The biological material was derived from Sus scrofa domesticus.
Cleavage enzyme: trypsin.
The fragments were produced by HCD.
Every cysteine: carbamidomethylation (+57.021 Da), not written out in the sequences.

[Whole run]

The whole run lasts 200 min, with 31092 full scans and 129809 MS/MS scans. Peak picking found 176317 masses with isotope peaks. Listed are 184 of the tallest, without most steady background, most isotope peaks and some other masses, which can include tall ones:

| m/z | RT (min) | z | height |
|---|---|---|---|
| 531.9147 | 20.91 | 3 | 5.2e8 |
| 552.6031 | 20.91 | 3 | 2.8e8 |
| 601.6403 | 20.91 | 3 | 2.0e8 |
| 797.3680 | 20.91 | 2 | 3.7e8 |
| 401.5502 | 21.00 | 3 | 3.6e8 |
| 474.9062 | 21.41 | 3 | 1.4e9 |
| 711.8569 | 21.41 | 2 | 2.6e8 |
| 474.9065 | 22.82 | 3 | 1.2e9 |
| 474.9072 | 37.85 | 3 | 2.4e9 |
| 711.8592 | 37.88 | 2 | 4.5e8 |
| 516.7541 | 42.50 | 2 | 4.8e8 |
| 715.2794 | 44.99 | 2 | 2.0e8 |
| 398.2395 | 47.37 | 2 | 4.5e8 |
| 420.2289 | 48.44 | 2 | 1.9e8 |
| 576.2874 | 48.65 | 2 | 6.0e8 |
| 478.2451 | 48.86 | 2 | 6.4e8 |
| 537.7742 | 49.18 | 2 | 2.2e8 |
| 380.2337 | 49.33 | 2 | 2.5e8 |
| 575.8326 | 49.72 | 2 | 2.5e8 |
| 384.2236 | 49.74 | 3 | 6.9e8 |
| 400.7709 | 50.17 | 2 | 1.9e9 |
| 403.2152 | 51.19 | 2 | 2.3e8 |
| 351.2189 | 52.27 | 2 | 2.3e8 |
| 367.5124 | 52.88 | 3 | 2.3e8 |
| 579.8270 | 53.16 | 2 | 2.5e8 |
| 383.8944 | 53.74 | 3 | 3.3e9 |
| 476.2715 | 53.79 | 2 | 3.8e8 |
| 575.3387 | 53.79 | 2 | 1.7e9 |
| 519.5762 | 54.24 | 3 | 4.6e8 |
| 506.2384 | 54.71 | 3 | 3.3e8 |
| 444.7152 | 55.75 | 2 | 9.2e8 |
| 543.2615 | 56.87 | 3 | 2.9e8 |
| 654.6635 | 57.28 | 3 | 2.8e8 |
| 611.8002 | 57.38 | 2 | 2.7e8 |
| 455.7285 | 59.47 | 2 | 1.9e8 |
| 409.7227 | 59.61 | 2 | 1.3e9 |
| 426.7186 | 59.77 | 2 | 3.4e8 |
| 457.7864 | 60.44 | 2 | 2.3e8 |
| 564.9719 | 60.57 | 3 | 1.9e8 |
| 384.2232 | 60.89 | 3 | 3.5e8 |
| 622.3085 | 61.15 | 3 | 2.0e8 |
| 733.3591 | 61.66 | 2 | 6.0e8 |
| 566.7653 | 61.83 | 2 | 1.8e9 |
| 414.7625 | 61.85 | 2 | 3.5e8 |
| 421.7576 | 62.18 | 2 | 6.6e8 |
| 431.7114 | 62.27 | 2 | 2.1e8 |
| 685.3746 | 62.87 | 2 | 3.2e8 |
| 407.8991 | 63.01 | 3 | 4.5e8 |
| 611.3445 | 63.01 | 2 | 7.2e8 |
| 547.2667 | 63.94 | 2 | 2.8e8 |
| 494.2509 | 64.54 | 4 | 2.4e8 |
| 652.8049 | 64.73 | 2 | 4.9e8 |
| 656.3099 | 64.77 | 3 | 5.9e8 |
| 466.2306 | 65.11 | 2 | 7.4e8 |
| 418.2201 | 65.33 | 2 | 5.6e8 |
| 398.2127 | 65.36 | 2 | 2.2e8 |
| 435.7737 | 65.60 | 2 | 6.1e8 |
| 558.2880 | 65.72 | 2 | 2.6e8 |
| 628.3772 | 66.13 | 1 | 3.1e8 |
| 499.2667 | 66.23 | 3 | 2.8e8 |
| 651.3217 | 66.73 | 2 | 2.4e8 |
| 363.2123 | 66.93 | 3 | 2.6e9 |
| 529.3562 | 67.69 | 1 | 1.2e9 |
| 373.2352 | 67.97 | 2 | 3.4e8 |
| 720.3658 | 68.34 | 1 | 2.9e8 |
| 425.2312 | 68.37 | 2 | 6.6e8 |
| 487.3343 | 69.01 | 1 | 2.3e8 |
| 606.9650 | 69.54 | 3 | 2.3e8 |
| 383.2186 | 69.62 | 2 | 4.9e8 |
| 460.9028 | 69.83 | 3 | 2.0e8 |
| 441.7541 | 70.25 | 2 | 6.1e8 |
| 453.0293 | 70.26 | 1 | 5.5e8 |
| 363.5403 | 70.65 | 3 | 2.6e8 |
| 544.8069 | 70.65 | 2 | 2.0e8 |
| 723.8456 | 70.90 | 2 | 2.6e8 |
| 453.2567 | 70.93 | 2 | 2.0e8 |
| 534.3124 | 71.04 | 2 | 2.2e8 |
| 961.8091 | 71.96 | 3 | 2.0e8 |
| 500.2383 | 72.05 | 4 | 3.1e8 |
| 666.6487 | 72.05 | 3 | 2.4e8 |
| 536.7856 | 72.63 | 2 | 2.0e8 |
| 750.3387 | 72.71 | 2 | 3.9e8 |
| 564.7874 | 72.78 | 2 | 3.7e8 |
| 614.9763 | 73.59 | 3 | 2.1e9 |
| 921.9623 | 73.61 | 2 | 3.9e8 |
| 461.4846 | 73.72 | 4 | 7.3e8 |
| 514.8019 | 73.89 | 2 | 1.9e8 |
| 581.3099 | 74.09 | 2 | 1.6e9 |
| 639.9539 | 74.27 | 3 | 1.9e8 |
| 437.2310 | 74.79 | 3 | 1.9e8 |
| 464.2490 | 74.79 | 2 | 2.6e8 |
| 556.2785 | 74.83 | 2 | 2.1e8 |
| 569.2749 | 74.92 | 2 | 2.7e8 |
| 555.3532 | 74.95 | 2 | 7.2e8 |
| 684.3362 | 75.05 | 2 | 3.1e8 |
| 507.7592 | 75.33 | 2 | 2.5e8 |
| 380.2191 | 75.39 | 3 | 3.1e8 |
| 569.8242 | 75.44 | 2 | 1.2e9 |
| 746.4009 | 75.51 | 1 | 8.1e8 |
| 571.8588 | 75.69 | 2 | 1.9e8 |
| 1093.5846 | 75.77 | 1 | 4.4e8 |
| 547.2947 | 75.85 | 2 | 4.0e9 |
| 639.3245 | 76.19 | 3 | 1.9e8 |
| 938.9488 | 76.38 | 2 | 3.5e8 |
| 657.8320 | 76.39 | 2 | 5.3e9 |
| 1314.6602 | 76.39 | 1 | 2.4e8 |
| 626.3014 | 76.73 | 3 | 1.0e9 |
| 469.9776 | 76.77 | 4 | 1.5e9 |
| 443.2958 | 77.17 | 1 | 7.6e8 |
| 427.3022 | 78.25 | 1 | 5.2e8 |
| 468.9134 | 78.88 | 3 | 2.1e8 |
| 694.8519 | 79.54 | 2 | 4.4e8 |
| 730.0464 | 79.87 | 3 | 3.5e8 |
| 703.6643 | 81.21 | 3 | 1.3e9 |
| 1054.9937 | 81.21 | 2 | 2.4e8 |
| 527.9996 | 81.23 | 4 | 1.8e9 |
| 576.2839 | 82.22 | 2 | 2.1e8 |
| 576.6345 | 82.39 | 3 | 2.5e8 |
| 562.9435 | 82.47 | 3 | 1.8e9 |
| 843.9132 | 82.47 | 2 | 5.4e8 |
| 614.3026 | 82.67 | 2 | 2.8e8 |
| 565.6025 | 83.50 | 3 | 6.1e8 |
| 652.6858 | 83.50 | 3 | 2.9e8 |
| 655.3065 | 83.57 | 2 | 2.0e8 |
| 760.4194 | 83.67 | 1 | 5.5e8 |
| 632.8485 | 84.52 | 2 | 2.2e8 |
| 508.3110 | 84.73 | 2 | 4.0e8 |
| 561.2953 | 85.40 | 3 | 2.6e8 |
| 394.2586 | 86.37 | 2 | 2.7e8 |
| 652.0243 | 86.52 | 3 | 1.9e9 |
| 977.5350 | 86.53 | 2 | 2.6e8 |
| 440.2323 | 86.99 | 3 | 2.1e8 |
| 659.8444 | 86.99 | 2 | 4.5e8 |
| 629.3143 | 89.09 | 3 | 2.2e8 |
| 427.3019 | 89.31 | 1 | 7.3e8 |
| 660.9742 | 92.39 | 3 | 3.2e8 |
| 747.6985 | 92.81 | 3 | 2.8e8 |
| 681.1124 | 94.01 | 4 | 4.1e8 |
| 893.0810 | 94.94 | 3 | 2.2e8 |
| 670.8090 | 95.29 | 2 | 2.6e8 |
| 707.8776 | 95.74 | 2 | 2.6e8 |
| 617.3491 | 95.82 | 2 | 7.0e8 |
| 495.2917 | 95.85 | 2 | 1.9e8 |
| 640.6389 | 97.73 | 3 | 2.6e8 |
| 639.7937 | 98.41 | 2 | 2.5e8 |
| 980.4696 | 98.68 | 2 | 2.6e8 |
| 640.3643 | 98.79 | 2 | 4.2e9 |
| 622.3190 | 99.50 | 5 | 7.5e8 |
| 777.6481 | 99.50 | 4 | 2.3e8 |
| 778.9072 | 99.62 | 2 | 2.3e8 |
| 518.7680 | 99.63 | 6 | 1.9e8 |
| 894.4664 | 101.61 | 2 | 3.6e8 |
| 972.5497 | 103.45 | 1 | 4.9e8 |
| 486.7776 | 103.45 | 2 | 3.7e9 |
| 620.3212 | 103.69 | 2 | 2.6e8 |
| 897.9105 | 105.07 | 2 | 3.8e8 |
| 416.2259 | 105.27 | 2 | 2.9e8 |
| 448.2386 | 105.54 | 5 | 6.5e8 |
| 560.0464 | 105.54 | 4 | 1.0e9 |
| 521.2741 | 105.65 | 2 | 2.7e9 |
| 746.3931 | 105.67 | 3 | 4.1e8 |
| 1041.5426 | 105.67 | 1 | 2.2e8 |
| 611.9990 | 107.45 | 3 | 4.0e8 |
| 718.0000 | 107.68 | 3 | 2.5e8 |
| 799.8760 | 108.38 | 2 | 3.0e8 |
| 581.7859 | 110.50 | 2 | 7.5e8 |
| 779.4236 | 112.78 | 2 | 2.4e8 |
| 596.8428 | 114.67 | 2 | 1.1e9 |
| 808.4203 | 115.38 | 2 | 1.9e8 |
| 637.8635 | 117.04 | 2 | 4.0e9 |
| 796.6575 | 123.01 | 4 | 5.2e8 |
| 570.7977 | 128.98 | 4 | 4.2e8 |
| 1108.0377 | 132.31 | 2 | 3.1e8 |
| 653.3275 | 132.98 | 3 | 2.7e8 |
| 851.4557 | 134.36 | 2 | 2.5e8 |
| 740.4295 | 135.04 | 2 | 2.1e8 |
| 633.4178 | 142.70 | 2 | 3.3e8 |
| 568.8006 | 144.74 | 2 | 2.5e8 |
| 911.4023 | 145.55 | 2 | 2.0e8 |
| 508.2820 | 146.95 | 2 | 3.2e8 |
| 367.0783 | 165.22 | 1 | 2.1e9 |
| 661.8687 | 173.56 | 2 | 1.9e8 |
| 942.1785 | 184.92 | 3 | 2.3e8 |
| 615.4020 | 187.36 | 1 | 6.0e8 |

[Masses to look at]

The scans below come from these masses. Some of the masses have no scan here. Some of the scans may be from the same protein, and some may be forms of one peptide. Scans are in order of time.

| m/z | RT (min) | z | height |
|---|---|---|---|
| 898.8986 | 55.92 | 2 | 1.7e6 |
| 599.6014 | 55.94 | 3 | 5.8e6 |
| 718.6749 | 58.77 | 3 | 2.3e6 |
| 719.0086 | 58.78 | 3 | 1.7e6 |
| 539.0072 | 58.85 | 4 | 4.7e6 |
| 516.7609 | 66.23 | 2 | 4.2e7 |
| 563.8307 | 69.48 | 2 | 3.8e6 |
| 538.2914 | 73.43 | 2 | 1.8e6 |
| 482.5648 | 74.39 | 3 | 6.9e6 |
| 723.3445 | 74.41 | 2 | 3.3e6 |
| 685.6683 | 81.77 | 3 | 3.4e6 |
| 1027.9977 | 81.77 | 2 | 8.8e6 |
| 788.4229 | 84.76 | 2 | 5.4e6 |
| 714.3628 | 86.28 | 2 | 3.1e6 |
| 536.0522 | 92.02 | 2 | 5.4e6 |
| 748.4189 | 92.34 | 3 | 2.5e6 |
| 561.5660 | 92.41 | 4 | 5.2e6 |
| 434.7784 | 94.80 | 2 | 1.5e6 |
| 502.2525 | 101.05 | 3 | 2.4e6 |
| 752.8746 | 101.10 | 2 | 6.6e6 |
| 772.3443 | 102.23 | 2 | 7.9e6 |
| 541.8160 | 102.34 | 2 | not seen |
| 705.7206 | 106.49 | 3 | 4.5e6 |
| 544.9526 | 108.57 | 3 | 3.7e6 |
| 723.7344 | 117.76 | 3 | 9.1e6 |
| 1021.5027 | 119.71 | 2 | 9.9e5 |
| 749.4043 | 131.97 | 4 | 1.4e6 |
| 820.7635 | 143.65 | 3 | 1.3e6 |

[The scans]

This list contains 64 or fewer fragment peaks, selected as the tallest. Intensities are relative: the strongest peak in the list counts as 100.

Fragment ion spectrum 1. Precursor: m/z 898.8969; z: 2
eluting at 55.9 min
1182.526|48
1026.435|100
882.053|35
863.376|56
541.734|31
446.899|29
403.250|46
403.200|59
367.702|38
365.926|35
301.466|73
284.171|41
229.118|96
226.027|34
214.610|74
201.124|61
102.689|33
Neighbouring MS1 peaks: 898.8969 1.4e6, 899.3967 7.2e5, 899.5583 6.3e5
Call: VEAEDAGVYYCQQHK
Assignment confidence: probable
Assignments:
201.124  a2
229.118  b2
284.171  y2
863.376  y6
1026.435  y7
1182.526  y9

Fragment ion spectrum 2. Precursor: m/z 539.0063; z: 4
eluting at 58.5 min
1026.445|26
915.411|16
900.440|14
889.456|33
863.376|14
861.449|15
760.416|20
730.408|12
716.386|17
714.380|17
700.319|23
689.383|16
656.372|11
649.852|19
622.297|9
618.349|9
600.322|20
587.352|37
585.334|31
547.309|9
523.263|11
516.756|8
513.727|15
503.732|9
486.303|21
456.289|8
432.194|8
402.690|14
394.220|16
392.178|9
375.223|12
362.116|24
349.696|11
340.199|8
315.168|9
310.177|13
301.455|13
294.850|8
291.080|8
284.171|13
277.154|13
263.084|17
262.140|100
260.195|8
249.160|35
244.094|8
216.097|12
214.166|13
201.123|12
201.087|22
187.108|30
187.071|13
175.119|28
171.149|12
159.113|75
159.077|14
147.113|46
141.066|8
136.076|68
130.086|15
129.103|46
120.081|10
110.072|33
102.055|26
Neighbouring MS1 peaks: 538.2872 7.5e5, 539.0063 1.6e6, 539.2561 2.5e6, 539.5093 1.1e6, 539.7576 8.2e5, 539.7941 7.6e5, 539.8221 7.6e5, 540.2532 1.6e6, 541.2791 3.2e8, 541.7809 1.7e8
Relative to scan 1, the neutral mass is about 356.22 Da heavier. The peaks in common include scan 1's y2, y6 and y7. Moved by the same mass: scan 1's b2 to 585.334 (b5 here).
Call: ISRVEAEDAGVYYCQQHK
Assignment confidence: confident
Assignments:
102.055  imm. E
110.072  imm. H
129.103  y1-H2O
130.086  y1-NH3
136.076  imm. Y
147.113  y1
201.123  b2
244.094  internal DAG
284.171  y2
340.199  b3-NH3
394.220  y3-H2O
432.194  y6++
456.289  b4
513.727  y7++
523.263  y4-NH3
585.334  b5
656.372  b6
700.319  y5
863.376  y6
900.440  b8
1026.445  y7

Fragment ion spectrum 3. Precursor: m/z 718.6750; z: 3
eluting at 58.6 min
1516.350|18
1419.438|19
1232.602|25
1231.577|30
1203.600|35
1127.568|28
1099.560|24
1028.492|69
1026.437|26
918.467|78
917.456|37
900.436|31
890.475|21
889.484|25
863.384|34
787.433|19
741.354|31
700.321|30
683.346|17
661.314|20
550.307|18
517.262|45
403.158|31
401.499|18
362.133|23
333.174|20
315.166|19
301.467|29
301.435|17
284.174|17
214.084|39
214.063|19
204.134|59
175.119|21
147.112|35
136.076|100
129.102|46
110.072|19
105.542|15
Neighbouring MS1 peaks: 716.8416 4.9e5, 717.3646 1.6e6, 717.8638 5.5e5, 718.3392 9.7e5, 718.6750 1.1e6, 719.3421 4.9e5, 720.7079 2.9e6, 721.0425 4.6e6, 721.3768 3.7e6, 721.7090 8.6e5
Call: ISRVEAEDAGVYYCQQHK with an M+1 precursor
Assignment confidence: probable
Assignments:
110.072  imm. H
129.102  y1-H2O
136.076  imm. Y
147.112  y1
284.174  y2
700.321  y5
863.384  y6
900.436  b8
1026.437  y7
1028.492  b10
1127.568  b11

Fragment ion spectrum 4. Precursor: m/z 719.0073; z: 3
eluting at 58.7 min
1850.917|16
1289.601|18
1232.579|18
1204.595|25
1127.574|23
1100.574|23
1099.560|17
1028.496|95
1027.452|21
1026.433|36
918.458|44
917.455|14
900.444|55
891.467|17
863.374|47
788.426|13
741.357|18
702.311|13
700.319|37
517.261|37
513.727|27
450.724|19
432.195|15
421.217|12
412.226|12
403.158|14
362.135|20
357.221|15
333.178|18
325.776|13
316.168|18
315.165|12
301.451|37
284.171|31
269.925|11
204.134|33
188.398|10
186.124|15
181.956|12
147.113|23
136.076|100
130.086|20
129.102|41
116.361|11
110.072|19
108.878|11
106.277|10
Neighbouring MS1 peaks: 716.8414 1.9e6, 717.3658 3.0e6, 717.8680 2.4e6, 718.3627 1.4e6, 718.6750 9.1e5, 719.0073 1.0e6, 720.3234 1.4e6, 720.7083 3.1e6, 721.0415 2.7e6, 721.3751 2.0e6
Call: ISRVEAEDAGVYYCQQHK with an M+2 precursor
Assignment confidence: confident
Assignments:
110.072  imm. H
129.102  y1-H2O
130.086  y1-NH3
136.076  imm. Y
147.113  y1
284.171  y2
357.221  b3
412.226  y3
432.195  y6++
450.724  b8++
513.727  y7++
700.319  y5
863.374  y6
900.444  b8
1026.433  y7
1028.496  b10
1127.574  b11

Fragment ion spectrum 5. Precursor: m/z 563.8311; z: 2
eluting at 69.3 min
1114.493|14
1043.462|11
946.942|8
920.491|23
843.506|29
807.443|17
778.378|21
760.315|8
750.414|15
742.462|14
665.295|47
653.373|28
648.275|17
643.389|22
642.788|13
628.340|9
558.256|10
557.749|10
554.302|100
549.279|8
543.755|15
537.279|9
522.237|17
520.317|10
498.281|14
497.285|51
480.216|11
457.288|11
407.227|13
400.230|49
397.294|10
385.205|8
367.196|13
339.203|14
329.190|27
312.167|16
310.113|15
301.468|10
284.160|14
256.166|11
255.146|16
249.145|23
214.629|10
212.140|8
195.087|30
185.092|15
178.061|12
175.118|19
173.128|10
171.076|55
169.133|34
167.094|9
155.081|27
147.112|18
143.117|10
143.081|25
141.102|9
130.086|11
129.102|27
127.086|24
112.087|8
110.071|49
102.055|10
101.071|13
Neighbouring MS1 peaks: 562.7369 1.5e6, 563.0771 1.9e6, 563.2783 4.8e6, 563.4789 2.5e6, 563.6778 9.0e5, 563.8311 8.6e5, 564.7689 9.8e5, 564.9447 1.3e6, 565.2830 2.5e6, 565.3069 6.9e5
Call: [Acetyl]-AAVTVSVPGRK
Assignment confidence: probable
Assignments:
112.087  imm. R-NH3
129.102  y1-H2O
130.086  y1-NH3
147.112  y1
185.092  b2
256.166  a3
284.160  b3
367.196  b4-H2O
385.205  b4
457.288  y4
643.389  y6
742.462  y7
843.506  y8

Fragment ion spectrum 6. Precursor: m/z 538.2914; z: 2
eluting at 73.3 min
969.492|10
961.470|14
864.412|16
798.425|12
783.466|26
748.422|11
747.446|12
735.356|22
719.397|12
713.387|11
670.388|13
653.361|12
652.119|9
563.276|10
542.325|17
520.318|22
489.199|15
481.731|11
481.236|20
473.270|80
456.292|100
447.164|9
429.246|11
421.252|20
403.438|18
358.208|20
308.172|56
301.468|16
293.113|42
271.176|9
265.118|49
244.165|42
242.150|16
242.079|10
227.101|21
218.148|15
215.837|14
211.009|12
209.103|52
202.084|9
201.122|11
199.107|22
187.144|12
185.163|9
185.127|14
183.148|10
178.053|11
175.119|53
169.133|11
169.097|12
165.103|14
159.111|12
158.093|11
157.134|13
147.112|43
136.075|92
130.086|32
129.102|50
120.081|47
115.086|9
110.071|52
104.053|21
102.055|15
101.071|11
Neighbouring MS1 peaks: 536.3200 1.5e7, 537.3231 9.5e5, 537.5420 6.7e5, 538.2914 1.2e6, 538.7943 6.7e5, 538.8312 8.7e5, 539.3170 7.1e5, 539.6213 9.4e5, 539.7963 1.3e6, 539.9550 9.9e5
Call: YELQLANPK
Assignment confidence: confident
Assignments:
101.071  imm. Q
102.055  imm. E
129.102  y1-H2O
130.086  y1-NH3
136.075  imm. Y
147.112  y1
244.165  y2
265.118  a2
293.113  b2
358.208  y3
429.246  y4
542.325  y5
653.361  y6-NH3
670.388  y6
783.466  y7

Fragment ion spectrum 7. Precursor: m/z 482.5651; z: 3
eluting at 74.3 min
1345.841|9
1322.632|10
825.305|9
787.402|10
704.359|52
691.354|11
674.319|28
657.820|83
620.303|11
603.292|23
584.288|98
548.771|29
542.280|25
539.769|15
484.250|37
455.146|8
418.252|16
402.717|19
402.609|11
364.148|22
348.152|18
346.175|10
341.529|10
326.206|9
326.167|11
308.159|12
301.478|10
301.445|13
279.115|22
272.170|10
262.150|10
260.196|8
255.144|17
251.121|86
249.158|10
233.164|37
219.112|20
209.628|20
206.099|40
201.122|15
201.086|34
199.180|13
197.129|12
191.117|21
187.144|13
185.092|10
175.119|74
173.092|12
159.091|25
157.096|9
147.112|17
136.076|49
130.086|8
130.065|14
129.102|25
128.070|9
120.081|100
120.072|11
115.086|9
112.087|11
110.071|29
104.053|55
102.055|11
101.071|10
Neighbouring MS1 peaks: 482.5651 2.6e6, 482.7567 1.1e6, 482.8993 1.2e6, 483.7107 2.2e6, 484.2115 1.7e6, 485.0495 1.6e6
Call: MFAEYLASDSRR
Assignment confidence: confident
Assignments:
102.055  imm. E
104.053  imm. M
112.087  imm. R-NH3
120.081  imm. F
136.076  imm. Y
173.092  internal AE-CO
175.119  y1
191.117  internal FA-CO
201.086  internal AE
209.628  y3++
219.112  internal FA
251.121  a2
279.115  b2
346.175  y6++
348.152  internal FAE
364.148  internal AEY
402.717  y7++
418.252  y3
484.250  y8++
539.769  y9-H2O++
548.771  y9++
584.288  y10++
620.303  y5
657.820  y11++
674.319  y6-NH3
691.354  y6
787.402  y7-NH3

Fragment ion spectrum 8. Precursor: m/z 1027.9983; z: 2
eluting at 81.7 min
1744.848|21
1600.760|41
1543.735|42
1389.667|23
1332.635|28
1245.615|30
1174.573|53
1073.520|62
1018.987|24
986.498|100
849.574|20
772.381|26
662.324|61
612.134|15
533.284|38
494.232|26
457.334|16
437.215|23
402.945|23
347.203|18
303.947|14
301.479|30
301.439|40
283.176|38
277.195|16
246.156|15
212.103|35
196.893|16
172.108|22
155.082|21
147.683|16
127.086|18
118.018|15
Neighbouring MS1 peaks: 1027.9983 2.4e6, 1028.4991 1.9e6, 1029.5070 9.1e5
Call: GPGVGSGPGGSATSPQVEWTAR
Assignment confidence: confident
Assignments:
127.086  a2
155.082  b2
212.103  b3
246.156  y2
347.203  y3
437.215  b6-H2O
494.232  b7-H2O
533.284  y4
662.324  y5
772.381  y15++
986.498  y8
1018.987  p-H2O++
1073.520  y9
1174.573  y10
1245.615  y11
1332.635  y12
1389.667  y13
1543.735  y15
1600.760  y16
1744.848  y18

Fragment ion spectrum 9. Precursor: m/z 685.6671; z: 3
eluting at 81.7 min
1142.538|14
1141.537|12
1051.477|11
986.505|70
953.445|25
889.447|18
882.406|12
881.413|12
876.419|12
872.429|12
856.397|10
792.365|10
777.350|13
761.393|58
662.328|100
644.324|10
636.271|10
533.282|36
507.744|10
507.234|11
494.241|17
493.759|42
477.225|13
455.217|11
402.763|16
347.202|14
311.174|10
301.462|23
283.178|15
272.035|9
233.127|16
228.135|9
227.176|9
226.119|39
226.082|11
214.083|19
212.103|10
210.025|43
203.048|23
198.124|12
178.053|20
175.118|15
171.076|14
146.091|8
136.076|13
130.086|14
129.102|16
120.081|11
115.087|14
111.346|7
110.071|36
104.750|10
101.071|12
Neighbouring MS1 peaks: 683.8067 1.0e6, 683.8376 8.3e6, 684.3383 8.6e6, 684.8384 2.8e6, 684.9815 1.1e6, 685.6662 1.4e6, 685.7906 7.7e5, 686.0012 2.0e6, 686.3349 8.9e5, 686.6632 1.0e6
The same neutral mass as scan 8, in a different charge state and at about the same time. The peaks in common include scan 8's b3, y3, y4, y5 and y8.
Call: GPGVGSGPGGSATSPQVEWTAR
Assignment confidence: confident
Assignments:
101.071  imm. Q
175.118  y1
198.124  internal PQ-CO
212.103  b3
226.119  internal PQ
228.135  internal QV
283.178  a4
311.174  b4
347.202  y3
455.217  b6
493.759  y8++
494.241  b7-H2O
533.282  y4
644.324  y5-H2O
662.328  y5
761.393  y6
792.365  b11-H2O
872.429  y7-NH3
881.413  b12
889.447  y7
986.505  y8
1051.477  b14-H2O

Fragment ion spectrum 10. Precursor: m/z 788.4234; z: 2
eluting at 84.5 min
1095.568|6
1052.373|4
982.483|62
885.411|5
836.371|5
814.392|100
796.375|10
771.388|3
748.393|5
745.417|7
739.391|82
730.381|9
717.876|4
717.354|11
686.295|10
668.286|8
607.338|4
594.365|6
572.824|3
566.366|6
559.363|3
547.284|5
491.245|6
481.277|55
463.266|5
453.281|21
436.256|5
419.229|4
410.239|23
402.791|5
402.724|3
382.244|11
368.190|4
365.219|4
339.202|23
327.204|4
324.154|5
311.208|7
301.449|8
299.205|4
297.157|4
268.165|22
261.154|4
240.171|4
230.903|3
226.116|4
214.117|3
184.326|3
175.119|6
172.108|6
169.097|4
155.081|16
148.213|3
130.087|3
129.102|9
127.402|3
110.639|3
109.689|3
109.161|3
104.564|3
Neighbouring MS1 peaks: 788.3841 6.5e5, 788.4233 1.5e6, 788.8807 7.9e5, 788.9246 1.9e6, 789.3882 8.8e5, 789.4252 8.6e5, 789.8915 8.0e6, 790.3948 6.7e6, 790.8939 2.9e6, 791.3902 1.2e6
Call: PGLAAAIPAPPESQEK
Assignment confidence: confident
Assignments:
129.102  y1-H2O
130.087  y1-NH3
155.081  b2
169.097  internal PA
214.117  internal AAA
240.171  a3
268.165  b3
311.208  a4
324.154  internal PPE
327.204  internal LAAA
339.202  b4
382.244  a5
410.239  b5
453.281  a6
463.266  b6-H2O
481.277  b6
491.245  y4
566.366  a7
594.365  b7
668.286  internal PPESQE
796.375  y7-H2O
814.392  y7
982.483  y9
1095.568  y10

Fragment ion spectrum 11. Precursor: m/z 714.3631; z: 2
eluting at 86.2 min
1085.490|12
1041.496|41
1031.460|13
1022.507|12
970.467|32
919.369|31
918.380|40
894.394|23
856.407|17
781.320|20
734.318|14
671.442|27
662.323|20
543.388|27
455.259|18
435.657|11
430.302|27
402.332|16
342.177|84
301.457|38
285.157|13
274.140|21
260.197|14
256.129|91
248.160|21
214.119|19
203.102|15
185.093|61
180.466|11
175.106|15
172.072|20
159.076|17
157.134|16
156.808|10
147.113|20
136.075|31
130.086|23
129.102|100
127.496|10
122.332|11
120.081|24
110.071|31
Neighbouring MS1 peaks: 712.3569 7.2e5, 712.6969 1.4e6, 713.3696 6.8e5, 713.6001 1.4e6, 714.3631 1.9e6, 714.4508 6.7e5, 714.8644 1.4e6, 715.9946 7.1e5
Call: TTAIANSMNYLTK
Assignment confidence: confident
Assignments:
129.102  y1-H2O
130.086  y1-NH3
136.075  imm. Y
147.113  y1
175.106  a2
185.093  b2-H2O
203.102  b2
248.160  y2
256.129  b3-H2O
274.140  b3
970.467  y8
1041.496  y9

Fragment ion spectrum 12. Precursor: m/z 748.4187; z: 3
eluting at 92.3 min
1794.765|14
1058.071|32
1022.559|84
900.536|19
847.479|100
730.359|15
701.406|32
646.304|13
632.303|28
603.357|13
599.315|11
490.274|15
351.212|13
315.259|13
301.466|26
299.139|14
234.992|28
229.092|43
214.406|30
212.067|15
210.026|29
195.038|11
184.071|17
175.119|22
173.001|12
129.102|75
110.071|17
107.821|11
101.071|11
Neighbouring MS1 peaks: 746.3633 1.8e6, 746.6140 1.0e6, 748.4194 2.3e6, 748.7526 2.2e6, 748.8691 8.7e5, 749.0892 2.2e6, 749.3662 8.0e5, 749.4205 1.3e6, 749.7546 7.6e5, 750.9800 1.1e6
Call: KAPPRPGPVPEAAQPFLFAPR
Assignment confidence: probable
Assignments:
101.071  imm. Q
175.119  y1
351.212  internal PPR
490.274  y4
603.357  y5
847.479  y7
900.536  b9
1022.559  y19++
1058.071  y20++

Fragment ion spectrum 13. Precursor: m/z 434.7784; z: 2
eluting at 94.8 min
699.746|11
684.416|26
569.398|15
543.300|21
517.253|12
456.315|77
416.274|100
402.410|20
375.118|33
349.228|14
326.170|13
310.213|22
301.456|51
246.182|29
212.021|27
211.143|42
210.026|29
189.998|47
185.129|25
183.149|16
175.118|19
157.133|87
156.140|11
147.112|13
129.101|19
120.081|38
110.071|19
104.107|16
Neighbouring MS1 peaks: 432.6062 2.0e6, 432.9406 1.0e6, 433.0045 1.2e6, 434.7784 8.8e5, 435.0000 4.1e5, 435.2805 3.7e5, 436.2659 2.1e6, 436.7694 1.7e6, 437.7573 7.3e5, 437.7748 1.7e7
Call: ALDIPLVK
Assignment confidence: probable
Assignments:
129.101  y1-H2O
147.112  y1
157.133  a2
185.129  b2
246.182  y2
310.213  internal PLV
326.170  internal DIP
456.315  y4
569.398  y5
684.416  y6

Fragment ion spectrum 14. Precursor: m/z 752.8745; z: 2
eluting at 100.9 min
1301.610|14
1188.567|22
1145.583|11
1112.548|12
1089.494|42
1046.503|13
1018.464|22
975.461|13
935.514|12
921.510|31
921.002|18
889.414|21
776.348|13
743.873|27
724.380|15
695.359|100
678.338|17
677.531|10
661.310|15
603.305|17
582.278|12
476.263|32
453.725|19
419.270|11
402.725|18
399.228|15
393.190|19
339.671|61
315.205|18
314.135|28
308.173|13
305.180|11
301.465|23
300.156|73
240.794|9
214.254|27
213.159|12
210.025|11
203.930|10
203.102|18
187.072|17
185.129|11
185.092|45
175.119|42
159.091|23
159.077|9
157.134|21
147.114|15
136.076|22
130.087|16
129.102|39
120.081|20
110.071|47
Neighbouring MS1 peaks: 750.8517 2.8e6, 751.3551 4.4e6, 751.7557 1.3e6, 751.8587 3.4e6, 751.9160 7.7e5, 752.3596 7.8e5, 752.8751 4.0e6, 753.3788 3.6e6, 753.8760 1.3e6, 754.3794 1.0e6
Call: DAIVAELDREMSR
Assignment confidence: confident
Assignments:
157.134  internal AI-CO
159.077  a2
175.119  y1
185.129  internal AI
187.072  b2
213.159  internal IV
300.156  b3
393.190  y3
399.228  b4
453.725  y7++
603.305  y10++
661.310  y5-NH3
678.338  y5
695.359  y12++
743.873  p-H2O++
776.348  y6-NH3
889.414  y7-NH3
1018.464  y8-NH3
1089.494  y9-NH3
1112.548  b10
1188.567  y10-NH3

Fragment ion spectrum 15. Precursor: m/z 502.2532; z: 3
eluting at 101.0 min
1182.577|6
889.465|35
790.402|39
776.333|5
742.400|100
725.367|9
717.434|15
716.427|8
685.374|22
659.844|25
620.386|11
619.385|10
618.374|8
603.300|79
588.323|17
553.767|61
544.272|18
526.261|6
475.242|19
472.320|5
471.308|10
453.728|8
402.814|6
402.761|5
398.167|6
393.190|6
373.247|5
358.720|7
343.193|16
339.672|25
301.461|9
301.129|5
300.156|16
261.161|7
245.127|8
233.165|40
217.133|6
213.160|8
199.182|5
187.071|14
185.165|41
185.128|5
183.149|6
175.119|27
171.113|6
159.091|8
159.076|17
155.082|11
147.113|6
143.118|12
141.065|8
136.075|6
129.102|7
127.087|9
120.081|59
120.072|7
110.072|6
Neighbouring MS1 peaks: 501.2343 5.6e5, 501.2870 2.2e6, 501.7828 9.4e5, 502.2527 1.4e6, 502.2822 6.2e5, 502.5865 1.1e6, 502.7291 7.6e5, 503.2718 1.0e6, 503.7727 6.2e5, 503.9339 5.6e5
The same neutral mass as scan 14, in a different charge state and at about the same time. Shared peaks include scan 14's b2, b3, y1, y3, y7++ and y10++.
Call: DAIVAELDREMSR
Assignment confidence: confident
Assignments:
159.076  a2
175.119  y1
187.071  b2
245.127  y2-NH3
300.156  b3
339.672  y5++
393.190  y3
453.728  y7++
553.767  y9++
603.300  y10++
659.844  y11++
776.333  y6-NH3

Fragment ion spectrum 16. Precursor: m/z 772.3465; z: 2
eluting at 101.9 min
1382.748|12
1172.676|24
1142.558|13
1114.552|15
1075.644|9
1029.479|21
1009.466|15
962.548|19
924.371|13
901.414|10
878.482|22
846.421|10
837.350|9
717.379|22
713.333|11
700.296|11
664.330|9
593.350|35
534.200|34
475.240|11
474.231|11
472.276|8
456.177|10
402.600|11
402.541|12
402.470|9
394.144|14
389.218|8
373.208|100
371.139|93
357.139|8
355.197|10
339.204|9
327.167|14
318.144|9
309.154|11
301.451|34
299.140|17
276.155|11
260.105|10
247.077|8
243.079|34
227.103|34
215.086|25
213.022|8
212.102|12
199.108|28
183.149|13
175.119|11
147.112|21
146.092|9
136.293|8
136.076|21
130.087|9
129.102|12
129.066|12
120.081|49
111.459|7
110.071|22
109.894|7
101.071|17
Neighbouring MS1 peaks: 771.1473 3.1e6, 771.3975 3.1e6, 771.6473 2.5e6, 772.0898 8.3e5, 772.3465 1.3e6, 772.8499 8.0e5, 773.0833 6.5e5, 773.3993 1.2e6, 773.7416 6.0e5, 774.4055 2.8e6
Call: MDFILSHAMYCR
Assignment confidence: probable
Assignments:
110.071  imm. H
120.081  imm. F
136.076  imm. Y
175.119  y1
247.077  b2
394.144  b3
700.296  y5
837.350  y6
924.371  y7

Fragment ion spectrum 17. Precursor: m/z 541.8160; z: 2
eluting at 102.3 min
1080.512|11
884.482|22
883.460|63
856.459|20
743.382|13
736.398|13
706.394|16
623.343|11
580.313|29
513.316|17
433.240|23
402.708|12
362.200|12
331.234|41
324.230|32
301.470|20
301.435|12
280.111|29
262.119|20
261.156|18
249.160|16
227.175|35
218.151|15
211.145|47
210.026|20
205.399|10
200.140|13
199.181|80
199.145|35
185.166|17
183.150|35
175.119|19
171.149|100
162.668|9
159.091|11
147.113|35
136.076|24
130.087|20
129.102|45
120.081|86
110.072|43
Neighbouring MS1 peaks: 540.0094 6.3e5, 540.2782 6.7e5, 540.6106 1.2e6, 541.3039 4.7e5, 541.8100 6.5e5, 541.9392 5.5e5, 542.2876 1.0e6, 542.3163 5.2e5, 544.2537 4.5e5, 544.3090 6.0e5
Call: LLIYFATNK
Assignment confidence: confident
Assignments:
120.081  imm. F
129.102  y1-H2O
130.087  y1-NH3
136.076  imm. Y
147.113  y1
199.181  a2
227.175  b2
261.156  y2
362.200  y3
433.240  y4
580.313  y5
743.382  y6
856.459  y7

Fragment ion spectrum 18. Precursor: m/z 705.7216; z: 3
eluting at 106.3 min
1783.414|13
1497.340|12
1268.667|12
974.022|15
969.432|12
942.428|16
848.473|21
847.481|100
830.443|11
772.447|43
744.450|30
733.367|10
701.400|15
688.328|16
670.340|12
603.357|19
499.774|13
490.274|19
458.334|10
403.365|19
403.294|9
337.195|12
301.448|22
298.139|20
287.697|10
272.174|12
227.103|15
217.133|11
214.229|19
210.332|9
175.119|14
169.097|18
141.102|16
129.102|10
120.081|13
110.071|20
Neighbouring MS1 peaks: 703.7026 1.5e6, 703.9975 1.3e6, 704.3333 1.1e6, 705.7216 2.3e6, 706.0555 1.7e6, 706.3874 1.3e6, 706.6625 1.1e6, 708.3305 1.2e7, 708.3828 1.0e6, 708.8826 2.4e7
Against scan 12, this peptide measures about 128.09 Da lighter. The peaks in common include scan 12's y1, y4, y5 and y7. Shifted by that mass: scan 12's b9 to 772.447 (b8 here).
Call: APPRPGPVPEAAQPFLFAPR
Assignment confidence: probable
Assignments:
120.081  imm. F
141.102  a2
169.097  b2
175.119  y1
227.103  internal PE
272.174  y2
298.139  internal PEA
337.195  b7++
490.274  y4
499.774  b10++
603.357  y5
744.450  a8
772.447  b8
830.443  y7-NH3
847.481  y7
974.022  y18++
1268.667  b13

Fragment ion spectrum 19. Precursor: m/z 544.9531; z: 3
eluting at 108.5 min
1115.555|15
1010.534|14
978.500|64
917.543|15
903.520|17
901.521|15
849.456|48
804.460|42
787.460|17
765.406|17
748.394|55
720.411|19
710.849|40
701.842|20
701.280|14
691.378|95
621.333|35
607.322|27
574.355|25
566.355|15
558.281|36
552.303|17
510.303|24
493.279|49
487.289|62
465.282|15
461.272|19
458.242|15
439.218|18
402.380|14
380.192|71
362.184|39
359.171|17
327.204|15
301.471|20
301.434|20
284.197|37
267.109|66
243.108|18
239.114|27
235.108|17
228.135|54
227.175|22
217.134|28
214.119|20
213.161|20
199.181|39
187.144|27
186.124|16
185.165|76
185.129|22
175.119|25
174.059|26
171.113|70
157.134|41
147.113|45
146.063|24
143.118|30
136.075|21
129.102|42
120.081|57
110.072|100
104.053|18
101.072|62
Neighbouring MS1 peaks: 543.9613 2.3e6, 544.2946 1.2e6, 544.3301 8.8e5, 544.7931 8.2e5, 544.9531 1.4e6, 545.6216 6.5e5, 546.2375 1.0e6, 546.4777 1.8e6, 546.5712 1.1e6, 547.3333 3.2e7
Call: VLGFTHEEITSMLR
Assignment confidence: confident
Assignments:
104.053  imm. M
110.072  imm. H
120.081  imm. F
175.119  y1
185.165  a2
213.161  b2
558.281  y9++
607.322  y5
701.842  y12-H2O++
710.849  y12++
720.411  y6
849.456  y7
978.500  y8
1115.555  y9
Apparently also in the isolation window: HELLQPFNVLYEK (3+, m/z 543.96): y1 147.113, b2 267.109, b3 380.192, y3 439.218, b4 493.279, y4 552.303, b5 621.333

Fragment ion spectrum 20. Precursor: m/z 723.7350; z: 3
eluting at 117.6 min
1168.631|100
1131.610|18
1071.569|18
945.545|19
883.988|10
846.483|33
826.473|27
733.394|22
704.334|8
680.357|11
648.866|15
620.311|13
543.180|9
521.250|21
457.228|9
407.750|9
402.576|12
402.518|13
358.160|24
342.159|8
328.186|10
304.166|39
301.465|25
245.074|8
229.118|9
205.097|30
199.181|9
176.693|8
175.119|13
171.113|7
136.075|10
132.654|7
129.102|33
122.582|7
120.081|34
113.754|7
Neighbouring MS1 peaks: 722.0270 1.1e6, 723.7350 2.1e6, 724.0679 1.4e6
Call: FGVVLDEIKPSSAPELQAIR
Assignment confidence: probable
Assignments:
120.081  imm. F
175.119  y1
205.097  b2
229.118  internal LD
304.166  b3
328.186  internal VLD
358.160  internal LDE
457.228  internal VLDE
648.866  y12++
826.473  y7
883.988  y16++
1071.569  y10
1168.631  y11

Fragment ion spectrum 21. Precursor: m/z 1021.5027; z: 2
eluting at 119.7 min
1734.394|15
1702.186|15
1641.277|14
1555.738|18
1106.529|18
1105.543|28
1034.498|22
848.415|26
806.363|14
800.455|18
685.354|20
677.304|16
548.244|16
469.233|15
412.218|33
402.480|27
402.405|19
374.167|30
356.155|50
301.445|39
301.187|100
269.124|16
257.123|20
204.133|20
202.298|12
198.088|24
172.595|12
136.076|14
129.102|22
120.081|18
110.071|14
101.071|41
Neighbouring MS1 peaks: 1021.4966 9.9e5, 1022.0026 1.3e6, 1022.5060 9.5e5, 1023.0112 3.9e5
Call: ASQSISSYLAWYQQQPGK
Assignment confidence: probable
Assignments:
101.071  imm. Q
129.102  y1-H2O
136.076  imm. Y
204.133  y2
257.123  internal QQ
269.124  b3-H2O
301.187  y3
356.155  b4-H2O
374.167  b4
412.218  y4-NH3
469.233  b5-H2O
548.244  internal YQQQ
685.354  y6
806.363  b8-H2O
848.415  y7
1034.498  y8
1105.543  y9
1555.738  y13

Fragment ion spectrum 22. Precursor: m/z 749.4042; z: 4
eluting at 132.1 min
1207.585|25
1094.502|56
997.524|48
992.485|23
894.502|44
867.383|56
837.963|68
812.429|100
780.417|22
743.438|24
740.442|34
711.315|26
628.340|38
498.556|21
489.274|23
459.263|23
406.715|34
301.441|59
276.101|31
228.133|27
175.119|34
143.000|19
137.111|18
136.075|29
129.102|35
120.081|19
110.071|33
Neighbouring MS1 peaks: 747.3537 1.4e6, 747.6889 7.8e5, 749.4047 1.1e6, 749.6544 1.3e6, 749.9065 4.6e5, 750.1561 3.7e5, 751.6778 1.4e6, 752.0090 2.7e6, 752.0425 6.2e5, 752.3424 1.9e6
Call: DSSHPETLINLIVLSQHLGKPPEVTNR
Assignment confidence: probable
Assignments:
110.071  imm. H
175.119  y1
228.133  internal IN
406.715  y7++
489.274  y4
812.429  y7
837.963  y15++
867.383  b8
894.502  y16++
997.524  y9
1094.502  b10
1207.585  b11

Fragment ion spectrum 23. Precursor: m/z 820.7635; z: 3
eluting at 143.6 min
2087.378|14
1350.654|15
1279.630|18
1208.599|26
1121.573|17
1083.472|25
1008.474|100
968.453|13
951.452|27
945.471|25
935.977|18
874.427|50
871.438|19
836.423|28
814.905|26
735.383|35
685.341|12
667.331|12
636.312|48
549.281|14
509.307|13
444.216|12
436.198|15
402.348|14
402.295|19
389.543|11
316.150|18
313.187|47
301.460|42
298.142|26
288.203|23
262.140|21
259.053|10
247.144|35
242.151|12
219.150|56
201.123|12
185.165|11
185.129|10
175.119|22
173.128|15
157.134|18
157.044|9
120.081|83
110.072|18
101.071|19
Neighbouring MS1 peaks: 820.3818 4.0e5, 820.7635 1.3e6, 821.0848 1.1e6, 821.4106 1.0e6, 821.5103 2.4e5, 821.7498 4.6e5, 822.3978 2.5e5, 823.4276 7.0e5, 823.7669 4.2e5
Call: AIQLTQSPASLAASLGDTVSITCR
Assignment confidence: confident
Assignments:
101.071  imm. Q
157.134  a2
173.128  internal SL-CO
175.119  y1
185.129  b2
201.123  internal SL
242.151  internal IQ
298.142  internal DTV-H2O
313.187  b3
316.150  internal DTV
436.198  y3
509.307  b5-H2O
549.281  y4
636.312  y5
667.331  y13-NH3++
735.383  y6
836.423  y7
951.452  y8
1008.474  y9
1121.573  y10
1208.599  y11
1279.630  y12
1350.654  y13

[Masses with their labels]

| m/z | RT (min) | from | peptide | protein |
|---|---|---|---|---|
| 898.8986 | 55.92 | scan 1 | VEAEDAGVYYCQQHK | Ig-like domain-containing protein (A0A4X1SL55) |
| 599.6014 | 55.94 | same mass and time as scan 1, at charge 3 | VEAEDAGVYYCQQHK | Ig-like domain-containing protein (A0A4X1SL55) |
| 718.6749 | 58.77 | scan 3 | ISRVEAEDAGVYYCQQHK with an M+1 precursor | Ig-like domain-containing protein (A0A4X1SL55) |
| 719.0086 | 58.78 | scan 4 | ISRVEAEDAGVYYCQQHK with an M+2 precursor | Ig-like domain-containing protein (A0A4X1SL55) |
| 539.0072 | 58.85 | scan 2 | ISRVEAEDAGVYYCQQHK | Ig-like domain-containing protein (A0A4X1SL55) |
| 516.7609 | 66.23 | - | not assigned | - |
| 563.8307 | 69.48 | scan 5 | [Acetyl]-AAVTVSVPGRK | Myosin-14 isoform 2 (A0A480TBN4) |
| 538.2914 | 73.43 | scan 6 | YELQLANPK | PRPF8 |
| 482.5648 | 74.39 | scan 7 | MFAEYLASDSRR | COPE |
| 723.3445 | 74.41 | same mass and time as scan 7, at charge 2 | MFAEYLASDSRR | COPE |
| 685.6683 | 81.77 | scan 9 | GPGVGSGPGGSATSPQVEWTAR | Myosin-14 isoform 2 (A0A480TBN4) |
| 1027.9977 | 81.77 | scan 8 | GPGVGSGPGGSATSPQVEWTAR | Myosin-14 isoform 2 (A0A480TBN4) |
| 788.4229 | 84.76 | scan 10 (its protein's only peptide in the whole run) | PGLAAAIPAPPESQEK | COX17 (rests on one peptide) |
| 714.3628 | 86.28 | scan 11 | TTAIANSMNYLTK | UGGT1 |
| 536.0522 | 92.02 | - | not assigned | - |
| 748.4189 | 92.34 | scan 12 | KAPPRPGPVPEAAQPFLFAPR | Myosin-14 isoform 2 (A0A480TBN4) |
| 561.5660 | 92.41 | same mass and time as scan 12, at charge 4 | KAPPRPGPVPEAAQPFLFAPR | Myosin-14 isoform 2 (A0A480TBN4) |
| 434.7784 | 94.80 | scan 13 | ALDIPLVK | PRPF8 |
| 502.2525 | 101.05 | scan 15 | DAIVAELDREMSR | COPE |
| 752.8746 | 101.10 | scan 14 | DAIVAELDREMSR | COPE |
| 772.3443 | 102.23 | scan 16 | MDFILSHAMYCR | UGGT1 |
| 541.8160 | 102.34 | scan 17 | LLIYFATNK | Ig-like domain-containing protein (A0A4X1SL55) |
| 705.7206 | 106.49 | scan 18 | APPRPGPVPEAAQPFLFAPR | Myosin-14 isoform 2 (A0A480TBN4) |
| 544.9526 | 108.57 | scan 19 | VLGFTHEEITSMLR | Myosin-14 isoform 2 (A0A480TBN4) |
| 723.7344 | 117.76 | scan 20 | FGVVLDEIKPSSAPELQAIR | COPE |
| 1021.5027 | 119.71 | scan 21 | ASQSISSYLAWYQQQPGK | Ig-like domain-containing protein (A0A287AA42) |
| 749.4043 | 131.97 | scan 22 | DSSHPETLINLIVLSQHLGKPPEVTNR | COPE |
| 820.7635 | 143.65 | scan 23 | AIQLTQSPASLAASLGDTVSITCR | Ig-like domain-containing protein (A0A287AA42) |

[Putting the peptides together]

- Scans 1, 2, 3, 4 and 17: 3 peptides of Ig-like domain-containing protein (A0A4X1SL55). These scans cover residues 94-102 and 123-140 of its 219 residues.
- Scans 5, 8, 9, 12, 18 and 19: 5 peptides of Myosin-14 isoform 2 (A0A480TBN4). These scans cover residues 2-54 and 355-368 of its 2001 residues.
- Scans 6 and 13: 2 peptides of Pre-mRNA-processing-splicing factor 8 (PRPF8, A0A4X1U8G2). These scans cover residues 421-428 and 2294-2302 of its 2335 residues.
- Scans 7, 14, 15, 20 and 22: 4 peptides of Coatomer subunit epsilon (COPE, A0A8D1IM92). These scans cover residues 66-110 and 246-272 of its 560 residues.
- Scans 11 and 16: 2 peptides of UDP-glucose ceramide glucosyltransferase-like 1 (UGGT1, A0A4X1VSC0). These scans cover residues 732-744 and 870-881 of its 1573 residues.
- Scans 21 and 23: 2 peptides of Ig-like domain-containing protein (A0A287AA42). These scans cover residues 23-64 of its 147 residues.